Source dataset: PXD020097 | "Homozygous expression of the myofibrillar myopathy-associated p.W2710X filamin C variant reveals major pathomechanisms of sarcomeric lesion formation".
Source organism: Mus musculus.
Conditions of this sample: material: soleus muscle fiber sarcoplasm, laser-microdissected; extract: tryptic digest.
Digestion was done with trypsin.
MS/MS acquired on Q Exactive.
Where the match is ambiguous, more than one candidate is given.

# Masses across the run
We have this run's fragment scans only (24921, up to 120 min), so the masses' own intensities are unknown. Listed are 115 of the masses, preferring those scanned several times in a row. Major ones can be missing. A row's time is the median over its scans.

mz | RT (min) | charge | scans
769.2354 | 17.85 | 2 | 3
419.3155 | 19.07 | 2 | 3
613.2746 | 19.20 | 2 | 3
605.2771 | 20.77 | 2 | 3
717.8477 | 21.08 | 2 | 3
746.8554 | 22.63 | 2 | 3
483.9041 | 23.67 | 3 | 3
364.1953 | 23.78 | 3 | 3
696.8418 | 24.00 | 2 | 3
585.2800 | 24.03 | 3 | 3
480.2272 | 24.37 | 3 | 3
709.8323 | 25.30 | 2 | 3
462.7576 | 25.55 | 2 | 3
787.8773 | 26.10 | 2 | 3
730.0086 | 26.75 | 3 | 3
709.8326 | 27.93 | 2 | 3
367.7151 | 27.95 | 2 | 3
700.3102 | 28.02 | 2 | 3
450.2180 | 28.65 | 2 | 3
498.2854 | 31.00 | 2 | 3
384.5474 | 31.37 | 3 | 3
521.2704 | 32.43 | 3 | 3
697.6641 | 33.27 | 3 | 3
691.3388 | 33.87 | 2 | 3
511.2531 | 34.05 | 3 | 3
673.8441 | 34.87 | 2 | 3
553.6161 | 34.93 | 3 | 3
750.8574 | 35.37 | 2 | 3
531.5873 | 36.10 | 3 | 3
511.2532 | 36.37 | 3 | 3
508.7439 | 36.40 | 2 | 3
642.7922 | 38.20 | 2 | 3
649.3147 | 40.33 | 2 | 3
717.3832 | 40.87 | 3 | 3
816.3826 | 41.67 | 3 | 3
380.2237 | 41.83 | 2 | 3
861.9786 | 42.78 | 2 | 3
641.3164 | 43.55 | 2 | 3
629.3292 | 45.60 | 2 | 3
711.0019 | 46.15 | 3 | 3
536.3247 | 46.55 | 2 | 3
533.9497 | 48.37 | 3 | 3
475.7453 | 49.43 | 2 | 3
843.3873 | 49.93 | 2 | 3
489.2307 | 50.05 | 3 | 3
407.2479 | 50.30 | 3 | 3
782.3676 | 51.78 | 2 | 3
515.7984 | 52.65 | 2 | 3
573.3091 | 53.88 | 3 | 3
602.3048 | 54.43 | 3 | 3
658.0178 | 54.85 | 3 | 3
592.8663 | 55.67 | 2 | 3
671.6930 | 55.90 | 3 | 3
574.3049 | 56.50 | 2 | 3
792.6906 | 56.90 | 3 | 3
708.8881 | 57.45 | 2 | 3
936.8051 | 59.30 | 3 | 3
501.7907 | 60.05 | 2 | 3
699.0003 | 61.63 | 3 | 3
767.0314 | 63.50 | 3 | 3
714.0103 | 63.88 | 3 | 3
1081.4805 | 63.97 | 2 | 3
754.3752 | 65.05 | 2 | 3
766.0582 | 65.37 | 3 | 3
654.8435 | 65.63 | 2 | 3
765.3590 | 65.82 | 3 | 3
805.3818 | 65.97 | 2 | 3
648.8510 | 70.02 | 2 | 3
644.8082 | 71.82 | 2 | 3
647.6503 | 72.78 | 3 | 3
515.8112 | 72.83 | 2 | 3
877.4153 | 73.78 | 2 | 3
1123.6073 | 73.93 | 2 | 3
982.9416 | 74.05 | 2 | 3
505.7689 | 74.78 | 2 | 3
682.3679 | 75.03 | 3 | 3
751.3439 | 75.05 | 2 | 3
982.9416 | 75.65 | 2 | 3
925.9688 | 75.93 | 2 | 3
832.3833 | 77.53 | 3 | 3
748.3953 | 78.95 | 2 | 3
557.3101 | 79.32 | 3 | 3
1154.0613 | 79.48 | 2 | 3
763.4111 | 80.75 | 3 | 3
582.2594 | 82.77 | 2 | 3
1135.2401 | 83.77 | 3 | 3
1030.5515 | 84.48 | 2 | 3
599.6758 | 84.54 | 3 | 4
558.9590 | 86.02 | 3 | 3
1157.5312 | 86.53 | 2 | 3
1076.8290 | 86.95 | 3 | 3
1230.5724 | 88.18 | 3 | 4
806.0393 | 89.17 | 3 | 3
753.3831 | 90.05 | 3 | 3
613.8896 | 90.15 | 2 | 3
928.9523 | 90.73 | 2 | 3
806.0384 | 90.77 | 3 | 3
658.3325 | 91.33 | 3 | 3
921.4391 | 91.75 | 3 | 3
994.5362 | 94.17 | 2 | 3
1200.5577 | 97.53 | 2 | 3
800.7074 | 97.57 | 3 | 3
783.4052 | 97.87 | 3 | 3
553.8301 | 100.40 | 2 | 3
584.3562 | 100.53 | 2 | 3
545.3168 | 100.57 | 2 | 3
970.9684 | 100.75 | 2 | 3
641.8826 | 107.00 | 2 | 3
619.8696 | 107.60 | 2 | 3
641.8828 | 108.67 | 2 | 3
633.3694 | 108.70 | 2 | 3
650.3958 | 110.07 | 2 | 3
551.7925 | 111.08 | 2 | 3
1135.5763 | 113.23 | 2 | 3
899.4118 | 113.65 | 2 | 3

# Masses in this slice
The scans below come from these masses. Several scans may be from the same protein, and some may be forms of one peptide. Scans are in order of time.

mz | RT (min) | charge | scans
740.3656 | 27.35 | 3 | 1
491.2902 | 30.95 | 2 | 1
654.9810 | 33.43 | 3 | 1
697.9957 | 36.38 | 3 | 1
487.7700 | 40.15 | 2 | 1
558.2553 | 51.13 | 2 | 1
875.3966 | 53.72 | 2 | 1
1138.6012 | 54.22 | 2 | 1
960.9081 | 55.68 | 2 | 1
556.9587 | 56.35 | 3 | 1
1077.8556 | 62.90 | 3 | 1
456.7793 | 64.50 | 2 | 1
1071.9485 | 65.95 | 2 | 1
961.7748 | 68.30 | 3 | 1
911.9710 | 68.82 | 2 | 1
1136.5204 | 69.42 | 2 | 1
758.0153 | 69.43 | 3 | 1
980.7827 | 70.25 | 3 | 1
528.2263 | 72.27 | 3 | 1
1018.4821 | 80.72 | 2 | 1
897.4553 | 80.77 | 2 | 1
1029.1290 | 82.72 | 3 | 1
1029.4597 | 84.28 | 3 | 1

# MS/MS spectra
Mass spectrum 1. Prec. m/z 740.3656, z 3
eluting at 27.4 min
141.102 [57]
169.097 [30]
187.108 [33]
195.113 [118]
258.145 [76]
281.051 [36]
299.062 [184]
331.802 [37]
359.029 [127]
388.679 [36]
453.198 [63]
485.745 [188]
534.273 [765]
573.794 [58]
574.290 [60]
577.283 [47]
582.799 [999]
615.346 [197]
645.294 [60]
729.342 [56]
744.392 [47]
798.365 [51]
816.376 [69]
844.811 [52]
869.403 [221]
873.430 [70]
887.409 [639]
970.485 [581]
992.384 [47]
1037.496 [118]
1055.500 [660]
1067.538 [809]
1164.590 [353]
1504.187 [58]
Annotation:
615.346,y5
744.392,y6
873.430,y7
970.485,y8
485.745,y8++
1067.538,y9
534.273,y9++
1164.590,y10
582.799,y10++
258.145,b2
729.342,b6
816.376,b7
887.409,b8
1055.500,b10
573.794,y10-H2O++
574.290,y10-NH3++
798.365,b7-H2O
869.403,b8-H2O
1037.496,b10-H2O
141.102,internal AP-CO
169.097,internal AP
187.108,internal VS
195.113,internal PP
453.198,internal PPEE
Likeliest peptide: KEENEVSAPAPPPEEPNKEK
Assignment confidence: very high, 99%
Source protein: Myosin-binding protein C, slow-type (Mybpc1, Q6P6L5)

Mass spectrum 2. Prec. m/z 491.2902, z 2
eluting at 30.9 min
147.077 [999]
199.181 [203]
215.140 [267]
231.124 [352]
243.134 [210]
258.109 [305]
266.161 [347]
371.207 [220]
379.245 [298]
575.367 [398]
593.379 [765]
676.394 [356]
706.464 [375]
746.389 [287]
Annotation:
147.077,y2
266.161,b2
593.379,b5
706.464,b6
258.109,y3-H2O
575.367,b5-H2O
215.140,internal TL
243.134,internal IE
Likeliest peptide: KHTLIIEGA
Assignment confidence: very high, 99%
Source protein: Myosin-binding protein C, slow-type (Mybpc1, Q6P6L5)

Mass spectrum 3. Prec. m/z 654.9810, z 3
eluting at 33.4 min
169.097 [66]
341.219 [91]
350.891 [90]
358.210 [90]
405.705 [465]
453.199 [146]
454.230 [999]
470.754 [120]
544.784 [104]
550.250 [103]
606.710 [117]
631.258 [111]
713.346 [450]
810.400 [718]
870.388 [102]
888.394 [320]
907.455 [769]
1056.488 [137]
Annotation:
358.210,y3
713.346,y6
810.400,y7
405.705,y7++
907.455,y8
454.230,y8++
631.258,b5
888.394,b8
1056.488,b10
870.388,b8-H2O
169.097,internal AP
453.199,internal PPEE
550.250,internal PPPEE
Likeliest peptide: KEEN(+0.98)EVSAPAPPPEEPNK
Assignment confidence: high, 85%
Source protein: Myosin-binding protein C, slow-type (Mybpc1, Q6P6L5)

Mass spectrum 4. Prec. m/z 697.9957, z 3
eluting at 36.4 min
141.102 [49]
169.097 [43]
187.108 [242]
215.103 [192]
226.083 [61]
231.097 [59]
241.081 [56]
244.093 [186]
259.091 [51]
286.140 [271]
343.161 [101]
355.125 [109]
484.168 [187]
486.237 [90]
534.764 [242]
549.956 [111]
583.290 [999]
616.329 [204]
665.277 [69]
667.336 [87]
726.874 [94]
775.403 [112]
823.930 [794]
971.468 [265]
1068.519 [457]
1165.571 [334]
Annotation:
616.329,y5
971.468,y8
486.237,y8++
1068.519,y9
534.764,y9++
1165.571,y10
583.290,y10++
667.336,y12++
259.091,b2
241.081,b2-H2O
355.125,b3-H2O
484.168,b4-H2O
231.097,a2
141.102,internal AP-CO
169.097,internal AP
187.108,internal VS
226.083,internal EN-H2O
244.093,internal EN
343.161,internal NEV
665.277,internal PPEEPN(+0.98)
Likeliest peptide: EENEVSAPAPPPEEPN(+0.98)KEK
Assignment confidence: high, 85%
Source protein: Myosin-binding protein C, slow-type (Mybpc1, Q6P6L5)

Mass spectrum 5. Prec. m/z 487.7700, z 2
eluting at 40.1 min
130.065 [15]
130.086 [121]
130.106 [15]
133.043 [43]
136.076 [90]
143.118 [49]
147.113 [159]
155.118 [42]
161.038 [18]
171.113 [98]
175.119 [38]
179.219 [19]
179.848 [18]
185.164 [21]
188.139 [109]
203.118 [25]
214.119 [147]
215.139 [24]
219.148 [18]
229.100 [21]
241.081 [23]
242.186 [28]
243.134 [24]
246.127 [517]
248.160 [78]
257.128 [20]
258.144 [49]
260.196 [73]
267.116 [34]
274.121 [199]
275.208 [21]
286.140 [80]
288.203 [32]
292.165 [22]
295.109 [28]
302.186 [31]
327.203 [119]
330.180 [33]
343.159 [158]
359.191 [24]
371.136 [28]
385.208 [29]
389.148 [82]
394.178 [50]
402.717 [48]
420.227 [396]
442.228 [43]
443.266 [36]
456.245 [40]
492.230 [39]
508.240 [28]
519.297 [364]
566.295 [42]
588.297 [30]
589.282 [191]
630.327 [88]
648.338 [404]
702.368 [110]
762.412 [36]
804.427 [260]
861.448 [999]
Annotation:
147.113,y1
260.196,y2
420.227,y3
519.297,y4
648.338,y5
804.427,y6
402.717,y6++
861.448,y7
171.113,b2
327.203,b3
456.245,b4
130.086,y1-NH3
242.186,y2-H2O
630.327,y5-H2O
143.118,a2
214.119,internal GK(+27.99)
246.127,internal C(+57.02)L-CO
258.144,internal K(+27.99)E-CO
274.121,internal C(+57.02)L
286.140,internal K(+27.99)E
343.159,internal GK(+27.99)E
371.136,internal EVC(+57.02)-H2O
385.208,internal K(+27.99)EV
389.148,internal EVC(+57.02)
442.228,internal GK(+27.99)EV
133.043,imm. C(cam)
Likeliest peptide: LGK(+27.99)EVC(+57.02)LK
Assignment confidence: high, 90%
Source protein: Myosin-binding protein C, slow-type (Mybpc1, Q6P6L5)

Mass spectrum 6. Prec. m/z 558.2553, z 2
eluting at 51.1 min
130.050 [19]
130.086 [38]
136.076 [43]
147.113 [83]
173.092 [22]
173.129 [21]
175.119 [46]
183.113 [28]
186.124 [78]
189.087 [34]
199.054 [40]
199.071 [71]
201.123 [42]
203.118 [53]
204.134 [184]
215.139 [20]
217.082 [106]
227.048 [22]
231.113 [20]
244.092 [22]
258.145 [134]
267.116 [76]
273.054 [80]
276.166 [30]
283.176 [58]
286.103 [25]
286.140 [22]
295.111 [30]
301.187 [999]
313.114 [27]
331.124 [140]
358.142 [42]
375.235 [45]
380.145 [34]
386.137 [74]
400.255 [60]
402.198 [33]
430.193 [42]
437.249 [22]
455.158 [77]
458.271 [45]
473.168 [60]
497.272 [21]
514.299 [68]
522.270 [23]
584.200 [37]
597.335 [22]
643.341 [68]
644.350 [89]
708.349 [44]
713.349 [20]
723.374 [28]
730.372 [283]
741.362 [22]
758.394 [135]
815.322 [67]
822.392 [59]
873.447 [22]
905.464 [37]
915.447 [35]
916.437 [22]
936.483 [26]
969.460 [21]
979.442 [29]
Annotation:
147.113,y1
204.134,y2
301.187,y3
400.255,y4
514.299,y5
643.341,y6
730.372,y7
273.054,b2
386.137,b3
473.168,b4
815.322,b7
130.086,y1-NH3
186.124,y2-H2O
283.176,y3-H2O
497.272,y5-NH3
713.349,y7-NH3
455.158,b4-H2O
584.200,b5-H2O
358.142,a3
173.129,internal IS-CO
183.113,internal IS-H2O
189.087,internal SE-CO
199.071,internal SE-H2O
201.123,internal IS
217.082,internal SE
244.092,internal EN
313.114,internal SEN-H2O
331.124,internal SEN
430.193,internal SENV
Likeliest peptide: C(+39.99)EISENVPGK
Assignment confidence: moderate, 75%
Source protein: Myosin-binding protein C, slow-type (Mybpc1, Q6P6L5), if the peptide is right

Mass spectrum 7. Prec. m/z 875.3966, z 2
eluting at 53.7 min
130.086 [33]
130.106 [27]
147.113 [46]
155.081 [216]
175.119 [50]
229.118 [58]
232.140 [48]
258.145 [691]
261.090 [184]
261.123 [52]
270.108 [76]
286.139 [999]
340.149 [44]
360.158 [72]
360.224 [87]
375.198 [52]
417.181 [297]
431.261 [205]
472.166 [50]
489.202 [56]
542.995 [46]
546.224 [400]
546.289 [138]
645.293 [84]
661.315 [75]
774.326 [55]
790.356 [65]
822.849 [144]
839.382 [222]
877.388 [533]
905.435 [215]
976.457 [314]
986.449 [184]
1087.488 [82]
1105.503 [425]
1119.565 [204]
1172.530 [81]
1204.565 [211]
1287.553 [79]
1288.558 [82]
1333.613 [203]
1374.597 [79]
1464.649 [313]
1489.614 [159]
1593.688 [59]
Annotation:
147.113,y1
360.224,y3
431.261,y4
546.289,y5
661.315,y6
790.356,y7
877.388,y8
976.457,y9
1105.503,y10
1204.565,y11
1333.613,y12
1464.649,y13
1593.688,y14
286.139,b2
417.181,b3
546.224,b4
645.293,b5
774.326,b6
130.086,y1-NH3
1087.488,y10-H2O
258.145,a2
229.118,internal EV
261.090,internal EM
360.158,internal MEV
489.202,internal EMEV
Likeliest peptide: (+57.02)-VEMEVEVSEDDANVK
Assignment confidence: high, 85%
Source protein: Myosin-binding protein C, slow-type (Mybpc1, Q6P6L5)

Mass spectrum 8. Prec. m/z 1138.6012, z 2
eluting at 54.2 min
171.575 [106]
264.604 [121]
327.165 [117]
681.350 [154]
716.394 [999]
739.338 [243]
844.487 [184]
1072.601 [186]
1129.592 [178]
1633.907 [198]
Annotation:
716.394,y7
844.487,y8
1072.601,y10
1633.907,y15
739.338,b7-NH3
1129.592,parent-H2O++
327.165,internal PQT
Likeliest peptide: QNANSQLSTLFVEKPQTGSVK
Assignment confidence: low, 60%
Source protein: Myosin-binding protein C, slow-type (Mybpc1, Q6P6L5), if the peptide is right

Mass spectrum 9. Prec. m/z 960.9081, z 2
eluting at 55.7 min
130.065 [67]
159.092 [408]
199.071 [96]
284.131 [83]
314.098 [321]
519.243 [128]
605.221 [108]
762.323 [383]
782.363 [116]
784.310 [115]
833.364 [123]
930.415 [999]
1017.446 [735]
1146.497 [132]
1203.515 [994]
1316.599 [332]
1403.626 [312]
Annotation:
519.243,y4
762.323,y7
833.364,y8
930.415,y9
1017.446,y10
1146.497,y11
1203.515,y12
1316.599,y13
1403.626,y14
605.221,b5
314.098,b3-H2O
159.092,imm. W
Likeliest peptide: DSEWSLGESPAGGEEQDK
Assignment confidence: very high, 99%
Source protein: a variant or close relative of Myosin-binding protein C, slow-type (Mybpc1, Q6P6L5)

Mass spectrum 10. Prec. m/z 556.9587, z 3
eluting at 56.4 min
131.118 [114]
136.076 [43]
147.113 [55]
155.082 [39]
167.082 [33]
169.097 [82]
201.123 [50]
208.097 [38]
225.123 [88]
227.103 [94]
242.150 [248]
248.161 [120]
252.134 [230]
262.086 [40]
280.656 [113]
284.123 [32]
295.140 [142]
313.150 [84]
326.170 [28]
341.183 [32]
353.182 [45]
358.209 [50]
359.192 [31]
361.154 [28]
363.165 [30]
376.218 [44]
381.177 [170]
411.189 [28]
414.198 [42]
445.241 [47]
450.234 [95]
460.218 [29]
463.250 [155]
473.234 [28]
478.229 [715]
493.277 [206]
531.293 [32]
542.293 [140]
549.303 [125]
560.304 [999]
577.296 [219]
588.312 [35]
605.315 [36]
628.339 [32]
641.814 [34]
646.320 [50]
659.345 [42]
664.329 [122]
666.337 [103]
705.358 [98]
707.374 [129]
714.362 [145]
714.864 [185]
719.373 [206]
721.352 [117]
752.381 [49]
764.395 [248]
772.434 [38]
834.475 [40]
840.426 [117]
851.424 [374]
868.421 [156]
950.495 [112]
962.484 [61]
Annotation:
147.113,y1
248.161,y2
376.218,y3
463.250,y4
560.304,y5
280.656,y5++
707.374,y6
764.395,y7
851.424,y8
950.495,y9
714.362,y14++
242.150,b2
493.277,b5
719.373,b7
358.209,y3-H2O
359.192,y3-NH3
445.241,y4-H2O
542.293,y5-H2O
705.358,y14-H2O++
225.123,b2-NH3
155.082,internal PG
227.103,internal PE
252.134,internal PPG
284.123,internal GPE
295.140,internal PSQ-H2O
313.150,internal PSQ
326.170,internal PEV
381.177,internal PGPE
414.198,internal PSQT
460.218,internal FPSQ
478.229,internal PPGPE
577.296,internal PPGPEV
714.864,y14++ isotope
Likeliest peptide: LQPPGPEVSGFPSQTK
Assignment confidence: very high, 99%
Source protein: Myotilin (Myot, Q9JIF9)

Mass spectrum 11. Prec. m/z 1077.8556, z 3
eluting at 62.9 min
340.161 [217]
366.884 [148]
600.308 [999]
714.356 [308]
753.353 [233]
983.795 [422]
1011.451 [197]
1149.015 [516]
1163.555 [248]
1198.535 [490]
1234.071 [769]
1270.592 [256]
Annotation:
600.308,y5
714.356,y6
1163.555,y10
753.353,y13++
1011.451,y18++
1149.015,y20++
1198.535,y21++
1234.071,y22++
340.161,internal PQN
Likeliest peptide: LLGPQNAAAVFQAQN(+0.98)SDVQDSPQHNPEQAR
Assignment confidence: moderate, 70%
Also possible: LLGPQNAAAVFQAQ(+0.98)NSDVQDSPQHNPEQAR (very low, 15%)
Source protein: Myotilin (Myot, Q9JIF9)

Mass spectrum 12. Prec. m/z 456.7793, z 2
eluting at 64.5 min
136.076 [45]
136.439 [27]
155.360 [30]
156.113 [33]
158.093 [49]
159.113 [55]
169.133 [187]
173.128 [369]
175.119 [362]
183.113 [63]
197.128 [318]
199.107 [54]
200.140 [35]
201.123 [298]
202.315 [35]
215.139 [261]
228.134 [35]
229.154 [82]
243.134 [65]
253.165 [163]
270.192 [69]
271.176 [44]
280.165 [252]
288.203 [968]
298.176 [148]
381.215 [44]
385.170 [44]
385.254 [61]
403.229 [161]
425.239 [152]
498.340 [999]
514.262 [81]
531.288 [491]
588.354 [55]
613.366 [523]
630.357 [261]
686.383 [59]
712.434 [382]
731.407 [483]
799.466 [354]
Annotation:
229.154,y2
385.254,y3
498.340,y4
613.366,y5
712.434,y6
799.466,y7
201.123,b2
183.113,b2-H2O
173.128,a2
Likeliest peptide: LSVDLRPL
Assignment confidence: very high, 99%
Source protein: Myosin-binding protein C, slow-type (Mybpc1, Q6P6L5)

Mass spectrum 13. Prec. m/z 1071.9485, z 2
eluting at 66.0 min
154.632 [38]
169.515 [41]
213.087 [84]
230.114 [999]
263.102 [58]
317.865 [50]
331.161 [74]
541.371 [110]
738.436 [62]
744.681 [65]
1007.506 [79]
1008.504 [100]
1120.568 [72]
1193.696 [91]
Annotation:
230.114,y2
331.161,y3
263.102,b2
213.087,y2-NH3
Likeliest peptide: FDSC(+57.02)SFDLEVHESTGTTPN
Assignment confidence: low, 60%
Source protein: Myosin-binding protein C, slow-type (Mybpc1, Q6P6L5), if the peptide is right

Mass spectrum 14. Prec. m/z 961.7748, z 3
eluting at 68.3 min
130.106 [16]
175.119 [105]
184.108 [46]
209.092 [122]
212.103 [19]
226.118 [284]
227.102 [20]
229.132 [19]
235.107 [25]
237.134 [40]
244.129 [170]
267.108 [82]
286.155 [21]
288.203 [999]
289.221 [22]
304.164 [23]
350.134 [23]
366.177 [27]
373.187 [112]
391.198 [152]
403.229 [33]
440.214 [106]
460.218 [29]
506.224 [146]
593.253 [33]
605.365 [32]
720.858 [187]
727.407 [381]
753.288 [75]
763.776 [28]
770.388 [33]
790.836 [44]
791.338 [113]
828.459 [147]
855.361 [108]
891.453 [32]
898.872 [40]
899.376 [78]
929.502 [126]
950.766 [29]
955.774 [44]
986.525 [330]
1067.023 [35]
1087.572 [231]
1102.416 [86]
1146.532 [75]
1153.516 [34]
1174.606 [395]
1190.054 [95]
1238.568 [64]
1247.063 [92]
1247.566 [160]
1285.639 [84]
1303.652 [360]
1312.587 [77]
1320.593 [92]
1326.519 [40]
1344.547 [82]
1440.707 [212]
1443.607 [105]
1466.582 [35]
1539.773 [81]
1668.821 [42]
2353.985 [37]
Annotation:
175.119,y1
288.203,y2
403.229,y3
727.407,y6
828.459,y7
929.502,y8
986.525,y9
1087.572,y10
1174.606,y11
1303.652,y12
1440.707,y13
720.858,y13++
1539.773,y14
770.388,y14++
1668.821,y15
891.453,y16++
1247.063,y22++
1320.593,y23++
244.129,b2
391.198,b3
506.224,b4
593.253,b5
753.288,b6
1102.416,b9
1344.547,b11
1443.607,b12
790.836,b13++
855.361,b14++
898.872,b15++
1285.639,y12-H2O
226.118,b2-H2O
227.102,b2-NH3
373.187,b3-H2O
1326.519,b11-H2O
955.774,parent-H2O+++
184.108,internal PN-CO
212.103,internal PN
235.107,internal SF
237.134,internal VH
267.108,internal HE
350.134,internal FDS
366.177,internal EVH
440.214,internal PNID
899.376,b15++ isotope
1247.566,y22++ isotope
Likeliest peptide: DKFDSC(+57.02)SFDLEVHESTGTTPNIDIR
Assignment confidence: very high, 99%
Source protein: Myosin-binding protein C, slow-type (Mybpc1, Q6P6L5)

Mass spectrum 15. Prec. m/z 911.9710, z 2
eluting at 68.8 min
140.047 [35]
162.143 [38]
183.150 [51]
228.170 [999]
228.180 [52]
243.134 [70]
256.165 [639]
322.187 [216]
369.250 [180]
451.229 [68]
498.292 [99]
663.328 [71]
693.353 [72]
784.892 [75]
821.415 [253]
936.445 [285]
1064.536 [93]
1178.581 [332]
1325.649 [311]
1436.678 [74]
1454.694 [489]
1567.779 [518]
Annotation:
322.187,y2
451.229,y3
693.353,y5
821.415,y6
936.445,y7
1064.536,y8
1178.581,y9
1325.649,y10
663.328,y10++
1454.694,y11
1567.779,y12
256.165,b2
369.250,b3
498.292,b4
1436.678,y11-H2O
228.170,a2
243.134,internal IE
Likeliest peptide: (+57.02)-VVIEFNKDQLEEFR
Assignment confidence: moderate, 75%
Source protein: Myosin light chain 6B (Myl6b, Q8CI43), if the peptide is right

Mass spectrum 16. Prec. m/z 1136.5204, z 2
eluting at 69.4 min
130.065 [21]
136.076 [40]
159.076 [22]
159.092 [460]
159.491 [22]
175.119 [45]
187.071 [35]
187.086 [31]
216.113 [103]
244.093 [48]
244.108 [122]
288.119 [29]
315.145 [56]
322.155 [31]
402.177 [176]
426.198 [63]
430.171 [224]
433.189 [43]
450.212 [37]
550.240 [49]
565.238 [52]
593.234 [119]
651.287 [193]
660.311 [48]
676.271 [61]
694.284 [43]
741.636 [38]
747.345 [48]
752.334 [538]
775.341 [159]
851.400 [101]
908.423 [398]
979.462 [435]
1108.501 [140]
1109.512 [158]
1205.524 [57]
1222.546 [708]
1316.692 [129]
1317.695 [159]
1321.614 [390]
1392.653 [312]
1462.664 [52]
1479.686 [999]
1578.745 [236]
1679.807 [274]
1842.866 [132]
Annotation:
175.119,y1
550.240,y4
651.287,y5
752.334,y6
851.400,y7
908.423,y8
979.462,y9
1108.501,y10
1222.546,y11
1321.614,y12
1392.653,y13
1479.686,y14
1578.745,y15
1679.807,y16
1842.866,y17
187.071,b2
244.093,b3
430.171,b4
593.234,b5
694.284,b6
1205.524,y11-NH3
1462.664,y14-NH3
676.271,b6-H2O
775.341,b7-H2O
159.076,a2
402.177,a4
565.238,a5
216.113,internal GW-CO
244.108,internal GW
315.145,internal AGW
136.076,imm. Y
159.092,imm. W
1109.512,y10 isotope
Likeliest peptide: DAGWYTVSAVNEAGVTTC(+57.02)NTR
Assignment confidence: very high, 99%
Source protein: Myotilin (Myot, Q9JIF9)

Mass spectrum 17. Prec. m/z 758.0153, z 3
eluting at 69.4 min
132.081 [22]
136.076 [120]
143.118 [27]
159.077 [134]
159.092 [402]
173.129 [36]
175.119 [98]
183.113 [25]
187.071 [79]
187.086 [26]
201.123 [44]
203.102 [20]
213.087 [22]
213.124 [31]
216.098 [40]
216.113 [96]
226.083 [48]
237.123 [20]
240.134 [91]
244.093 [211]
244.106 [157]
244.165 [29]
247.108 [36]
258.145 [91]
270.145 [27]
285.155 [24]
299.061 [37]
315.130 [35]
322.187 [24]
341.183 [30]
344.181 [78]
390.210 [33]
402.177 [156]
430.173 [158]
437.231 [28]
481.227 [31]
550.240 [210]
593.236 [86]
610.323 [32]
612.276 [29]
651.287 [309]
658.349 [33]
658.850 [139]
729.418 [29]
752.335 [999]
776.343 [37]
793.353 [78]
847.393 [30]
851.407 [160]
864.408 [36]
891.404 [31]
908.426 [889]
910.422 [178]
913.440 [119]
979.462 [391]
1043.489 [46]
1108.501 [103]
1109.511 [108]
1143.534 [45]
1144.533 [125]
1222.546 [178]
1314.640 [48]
Same neutral mass as scan 16, in a different charge state and at about the same time. The peaks in common include scan 16's y4, y5, y6, y7, y8, y9, y10 and y11.
Annotation:
175.119,y1
390.210,y3
550.240,y4
651.287,y5
752.335,y6
851.407,y7
908.426,y8
979.462,y9
1108.501,y10
1222.546,y11
1043.489,y19++
187.071,b2
244.093,b3
430.173,b4
593.236,b5
793.353,b7
891.404,y8-NH3
481.227,y9-H2O++
226.083,b3-H2O
159.077,a2
216.098,a3
402.177,a4
173.129,internal TV-CO
183.113,internal TV-H2O
201.123,internal TV
203.102,internal TT
216.113,internal GW-CO
240.134,internal VSA-H2O
244.106,internal GW
258.145,internal VSA
285.155,internal AVN
315.130,internal NEA
136.076,imm. Y
159.092,imm. W
1109.511,y10 isotope
Likeliest peptide: DAGWYTVSAVNEAGVTTC(+57.02)NTR
Assignment confidence: very high, 99%
Source protein: Myotilin (Myot, Q9JIF9)

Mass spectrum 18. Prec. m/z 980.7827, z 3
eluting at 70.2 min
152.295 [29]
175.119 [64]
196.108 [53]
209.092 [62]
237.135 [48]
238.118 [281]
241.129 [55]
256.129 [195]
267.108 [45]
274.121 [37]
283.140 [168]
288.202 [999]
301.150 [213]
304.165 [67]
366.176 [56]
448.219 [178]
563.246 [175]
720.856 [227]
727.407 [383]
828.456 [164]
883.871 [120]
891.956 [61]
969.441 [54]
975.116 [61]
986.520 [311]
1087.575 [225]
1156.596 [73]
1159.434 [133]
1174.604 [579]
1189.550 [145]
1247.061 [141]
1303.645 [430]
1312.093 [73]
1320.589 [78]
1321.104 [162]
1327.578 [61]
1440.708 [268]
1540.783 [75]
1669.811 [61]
Relative to scan 14, this peptide measures about 57.02 Da heavier. The peaks in common include that scan's y9, y10, y11, y12, y13, y13++, y22++ and y23++. Shifted by that mass, divided by the ion's charge: that scan's b2 to 301.150, b3 to 448.219, b4 to 563.246, b9 to 1159.434, b14++ to 883.871.
Annotation:
175.119,y1
288.202,y2
727.407,y6
828.456,y7
986.520,y9
1087.575,y10
1174.604,y11
1303.645,y12
1440.708,y13
720.856,y13++
1189.550,y21++
1247.061,y22++
1320.589,y23++
301.150,b2
448.219,b3
563.246,b4
1159.434,b9
883.871,b14++
1156.596,y11-H2O
1312.093,y23-NH3++
283.140,b2-H2O
237.135,internal VH
267.108,internal HE
366.176,internal EVH
Likeliest peptide: (+57.02)-DKFDSC(+57.02)SFDLEVHESTGTTPNIDIR
Assignment confidence: moderate, 70%
Source protein: Myosin-binding protein C, slow-type (Mybpc1, Q6P6L5), if the peptide is right

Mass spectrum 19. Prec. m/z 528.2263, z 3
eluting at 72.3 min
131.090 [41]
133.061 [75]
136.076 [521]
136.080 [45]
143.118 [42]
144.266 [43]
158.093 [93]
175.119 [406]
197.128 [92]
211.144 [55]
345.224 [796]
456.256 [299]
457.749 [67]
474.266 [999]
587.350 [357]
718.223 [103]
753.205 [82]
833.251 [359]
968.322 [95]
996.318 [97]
Annotation:
175.119,y1
345.224,y3
474.266,y4
587.350,y5
718.223,b6
833.251,b7
996.318,b8
158.093,y1-NH3
456.256,y4-H2O
968.322,a8
136.076,imm. Y
Likeliest peptide: DQGTYEDYLEGLR + an aluminium ion in place of three protons (+23.958 Da) (site open)
Assignment confidence: high, 90%
Source protein: Myosin light chain 6B (Myl6b, Q8CI43)

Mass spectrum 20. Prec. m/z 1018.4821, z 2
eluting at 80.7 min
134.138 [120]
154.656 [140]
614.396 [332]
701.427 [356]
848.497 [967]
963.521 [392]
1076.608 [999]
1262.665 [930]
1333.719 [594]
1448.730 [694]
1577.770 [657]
Annotation:
614.396,y5
701.427,y6
848.497,y7
963.521,y8
1076.608,y9
1262.665,y11
1333.719,y12
1448.730,y13
1577.770,y14
Likeliest peptide: SGEGQEDAGELDFSGLLK(+27.99)R
Assignment confidence: high, 90%
Source protein: Myosin-binding protein C, slow-type (Mybpc1, Q6P6L5)

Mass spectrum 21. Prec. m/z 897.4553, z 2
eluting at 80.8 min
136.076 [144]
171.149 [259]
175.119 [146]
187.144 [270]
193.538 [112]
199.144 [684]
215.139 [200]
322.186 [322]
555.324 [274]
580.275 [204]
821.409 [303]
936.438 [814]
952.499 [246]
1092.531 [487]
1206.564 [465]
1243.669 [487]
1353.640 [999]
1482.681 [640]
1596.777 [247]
Annotation:
175.119,y1
322.186,y2
580.275,y4
821.409,y6
936.438,y7
1092.531,y8
1206.564,y9
1353.640,y10
1482.681,y11
199.144,b2
171.149,a2
Likeliest peptide: VVIEFNK(+27.99)DQLEEFR
Assignment confidence: high, 90%
Source protein: Myosin light chain 6B (Myl6b, Q8CI43)

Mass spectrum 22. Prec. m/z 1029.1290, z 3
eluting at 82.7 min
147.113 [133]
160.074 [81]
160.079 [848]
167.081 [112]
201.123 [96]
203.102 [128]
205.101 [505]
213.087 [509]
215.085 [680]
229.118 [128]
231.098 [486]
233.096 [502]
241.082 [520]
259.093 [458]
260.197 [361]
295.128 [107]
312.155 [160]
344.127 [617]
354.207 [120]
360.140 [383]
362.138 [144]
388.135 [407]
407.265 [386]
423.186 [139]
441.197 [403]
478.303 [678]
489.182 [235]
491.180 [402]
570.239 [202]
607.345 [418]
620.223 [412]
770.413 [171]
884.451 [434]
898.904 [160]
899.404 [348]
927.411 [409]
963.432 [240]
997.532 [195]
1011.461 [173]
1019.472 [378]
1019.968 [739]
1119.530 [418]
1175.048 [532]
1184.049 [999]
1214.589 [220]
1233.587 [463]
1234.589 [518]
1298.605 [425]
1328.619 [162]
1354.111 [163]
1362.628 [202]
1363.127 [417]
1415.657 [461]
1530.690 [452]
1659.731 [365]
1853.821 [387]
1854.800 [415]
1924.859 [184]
Annotation:
147.113,y1
260.197,y2
407.265,y3
478.303,y4
607.345,y5
770.413,y6
884.451,y7
997.532,y8
1214.589,y10
1328.619,y11
1415.657,y12
1530.690,y13
1659.731,y14
898.904,y15++
1853.821,y16
927.411,y16++
1924.859,y17
1019.472,y18++
1119.530,y20++
1184.049,y21++
1233.587,y22++
1362.628,y24++
233.096,b2
362.138,b3
491.180,b4
620.223,b5
1175.048,y21-H2O++
1354.111,y24-NH3++
215.085,b2-H2O
344.127,b3-H2O
205.101,a2
201.123,internal TV
203.102,internal TE-CO
213.087,internal TE-H2O
229.118,internal EV
231.098,internal TE
241.082,internal EE-H2O
259.093,internal EE
360.140,internal TEE
388.135,internal EEE
489.182,internal TEEE
1019.968,y18++ isotope
1363.127,y24++ isotope
Likeliest peptide: MTEEEVETVLAGHEDSNGC(+57.02)INYEAFLK
Assignment confidence: very high, 99%
Source protein: Myosin light chain 6B (Myl6b, Q8CI43)

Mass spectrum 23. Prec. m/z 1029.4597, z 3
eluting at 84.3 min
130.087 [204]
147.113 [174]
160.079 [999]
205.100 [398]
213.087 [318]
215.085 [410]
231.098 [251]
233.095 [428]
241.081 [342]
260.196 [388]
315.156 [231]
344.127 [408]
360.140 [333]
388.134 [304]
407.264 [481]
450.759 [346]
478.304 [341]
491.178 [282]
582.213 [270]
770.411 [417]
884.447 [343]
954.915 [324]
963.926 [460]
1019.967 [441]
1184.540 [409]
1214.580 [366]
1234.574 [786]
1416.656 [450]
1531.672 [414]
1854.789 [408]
Relative to scan 22, this peptide measures about 0.99 Da heavier. Recurring here: scan 22's b4, y1, y2, y3, y4, y6, y7 and y10. Shifted by that mass, divided by the ion's charge: that scan's y12 to 1416.656, y13 to 1531.672, y16 to 1854.789, y18++ to 1019.967, y21++ to 1184.540.
Annotation:
147.113,y1
260.196,y2
407.264,y3
478.304,y4
770.411,y6
884.447,y7
1214.580,y10
1416.656,y12
1531.672,y13
1854.789,y16
1019.967,y18++
1184.540,y21++
233.095,b2
491.178,b4
130.087,y1-NH3
954.915,y17-NH3++
215.085,b2-H2O
344.127,b3-H2O
205.100,a2
213.087,internal TE-H2O
231.098,internal TE
360.140,internal TEE
388.134,internal EEE
Likeliest peptide: MTEEEVETVLAGHEDSN(+0.98)GC(+57.02)INYEAFLK
Assignment confidence: very high, 98%
Source protein: Myosin light chain 6B (Myl6b, Q8CI43)

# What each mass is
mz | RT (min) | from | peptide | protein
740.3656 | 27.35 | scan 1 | KEENEVSAPAPPPEEPNKEK | Mybpc1
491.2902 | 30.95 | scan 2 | KHTLIIEGA | Mybpc1
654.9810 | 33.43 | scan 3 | KEEN(+0.98)EVSAPAPPPEEPNK | Mybpc1
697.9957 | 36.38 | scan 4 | EENEVSAPAPPPEEPN(+0.98)KEK | Mybpc1
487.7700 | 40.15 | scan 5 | LGK(+27.99)EVC(+57.02)LK | Mybpc1
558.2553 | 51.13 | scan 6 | C(+39.99)EISENVPGK (uncertain) | Mybpc1, if the peptide is right
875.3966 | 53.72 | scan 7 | (+57.02)-VEMEVEVSEDDANVK | Mybpc1
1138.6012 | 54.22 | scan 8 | QNANSQLSTLFVEKPQTGSVK (uncertain) | Mybpc1, if the peptide is right
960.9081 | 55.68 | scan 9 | DSEWSLGESPAGGEEQDK | a variant or close relative of Mybpc1
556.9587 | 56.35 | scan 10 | LQPPGPEVSGFPSQTK | Myot
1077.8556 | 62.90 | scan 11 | LLGPQNAAAVFQAQN(+0.98)SDVQDSPQHNPEQAR (site uncertain) | Myot
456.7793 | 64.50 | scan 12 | LSVDLRPL | Mybpc1
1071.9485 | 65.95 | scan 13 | FDSC(+57.02)SFDLEVHESTGTTPN (uncertain) | Mybpc1, if the peptide is right
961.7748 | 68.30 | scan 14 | DKFDSC(+57.02)SFDLEVHESTGTTPNIDIR | Mybpc1
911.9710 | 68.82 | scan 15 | (+57.02)-VVIEFNKDQLEEFR (uncertain) | Myl6b, if the peptide is right
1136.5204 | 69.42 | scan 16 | DAGWYTVSAVNEAGVTTC(+57.02)NTR | Myot
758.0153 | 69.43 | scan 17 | DAGWYTVSAVNEAGVTTC(+57.02)NTR | Myot
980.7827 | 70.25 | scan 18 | (+57.02)-DKFDSC(+57.02)SFDLEVHESTGTTPNIDIR (uncertain) | Mybpc1, if the peptide is right
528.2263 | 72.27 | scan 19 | DQGTYEDYLEGLR with an aluminium ion in place of three protons (+23.958 Da) (unlocalised) | Myl6b
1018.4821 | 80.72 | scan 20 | SGEGQEDAGELDFSGLLK(+27.99)R | Mybpc1
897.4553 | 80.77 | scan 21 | VVIEFNK(+27.99)DQLEEFR | Myl6b
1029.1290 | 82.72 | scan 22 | MTEEEVETVLAGHEDSNGC(+57.02)INYEAFLK | Myl6b
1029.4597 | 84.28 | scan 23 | MTEEEVETVLAGHEDSN(+0.98)GC(+57.02)INYEAFLK | Myl6b

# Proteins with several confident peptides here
- Scans 1, 2, 3, 4, 5, 7, 9, 12, 14 and 20: 10 peptides of Myosin-binding protein C, slow-type (Mybpc1, Q6P6L5) or of its close relatives. Scans 6, 8, 13 and 18 may belong here too.
- Scans 10, 11, 16 and 17: 3 peptides of Myotilin (Myot, Q9JIF9). These scans cover residues 21-36, 188-217 and 415-435 of its 496 residues.
- Scans 19, 21, 22 and 23: 3 peptides of Myosin light chain 6B (Myl6b, Q8CI43). These scans cover residues 56-69, 138-150 and 176-202 of its 207 residues. Scan 15 may belong here too.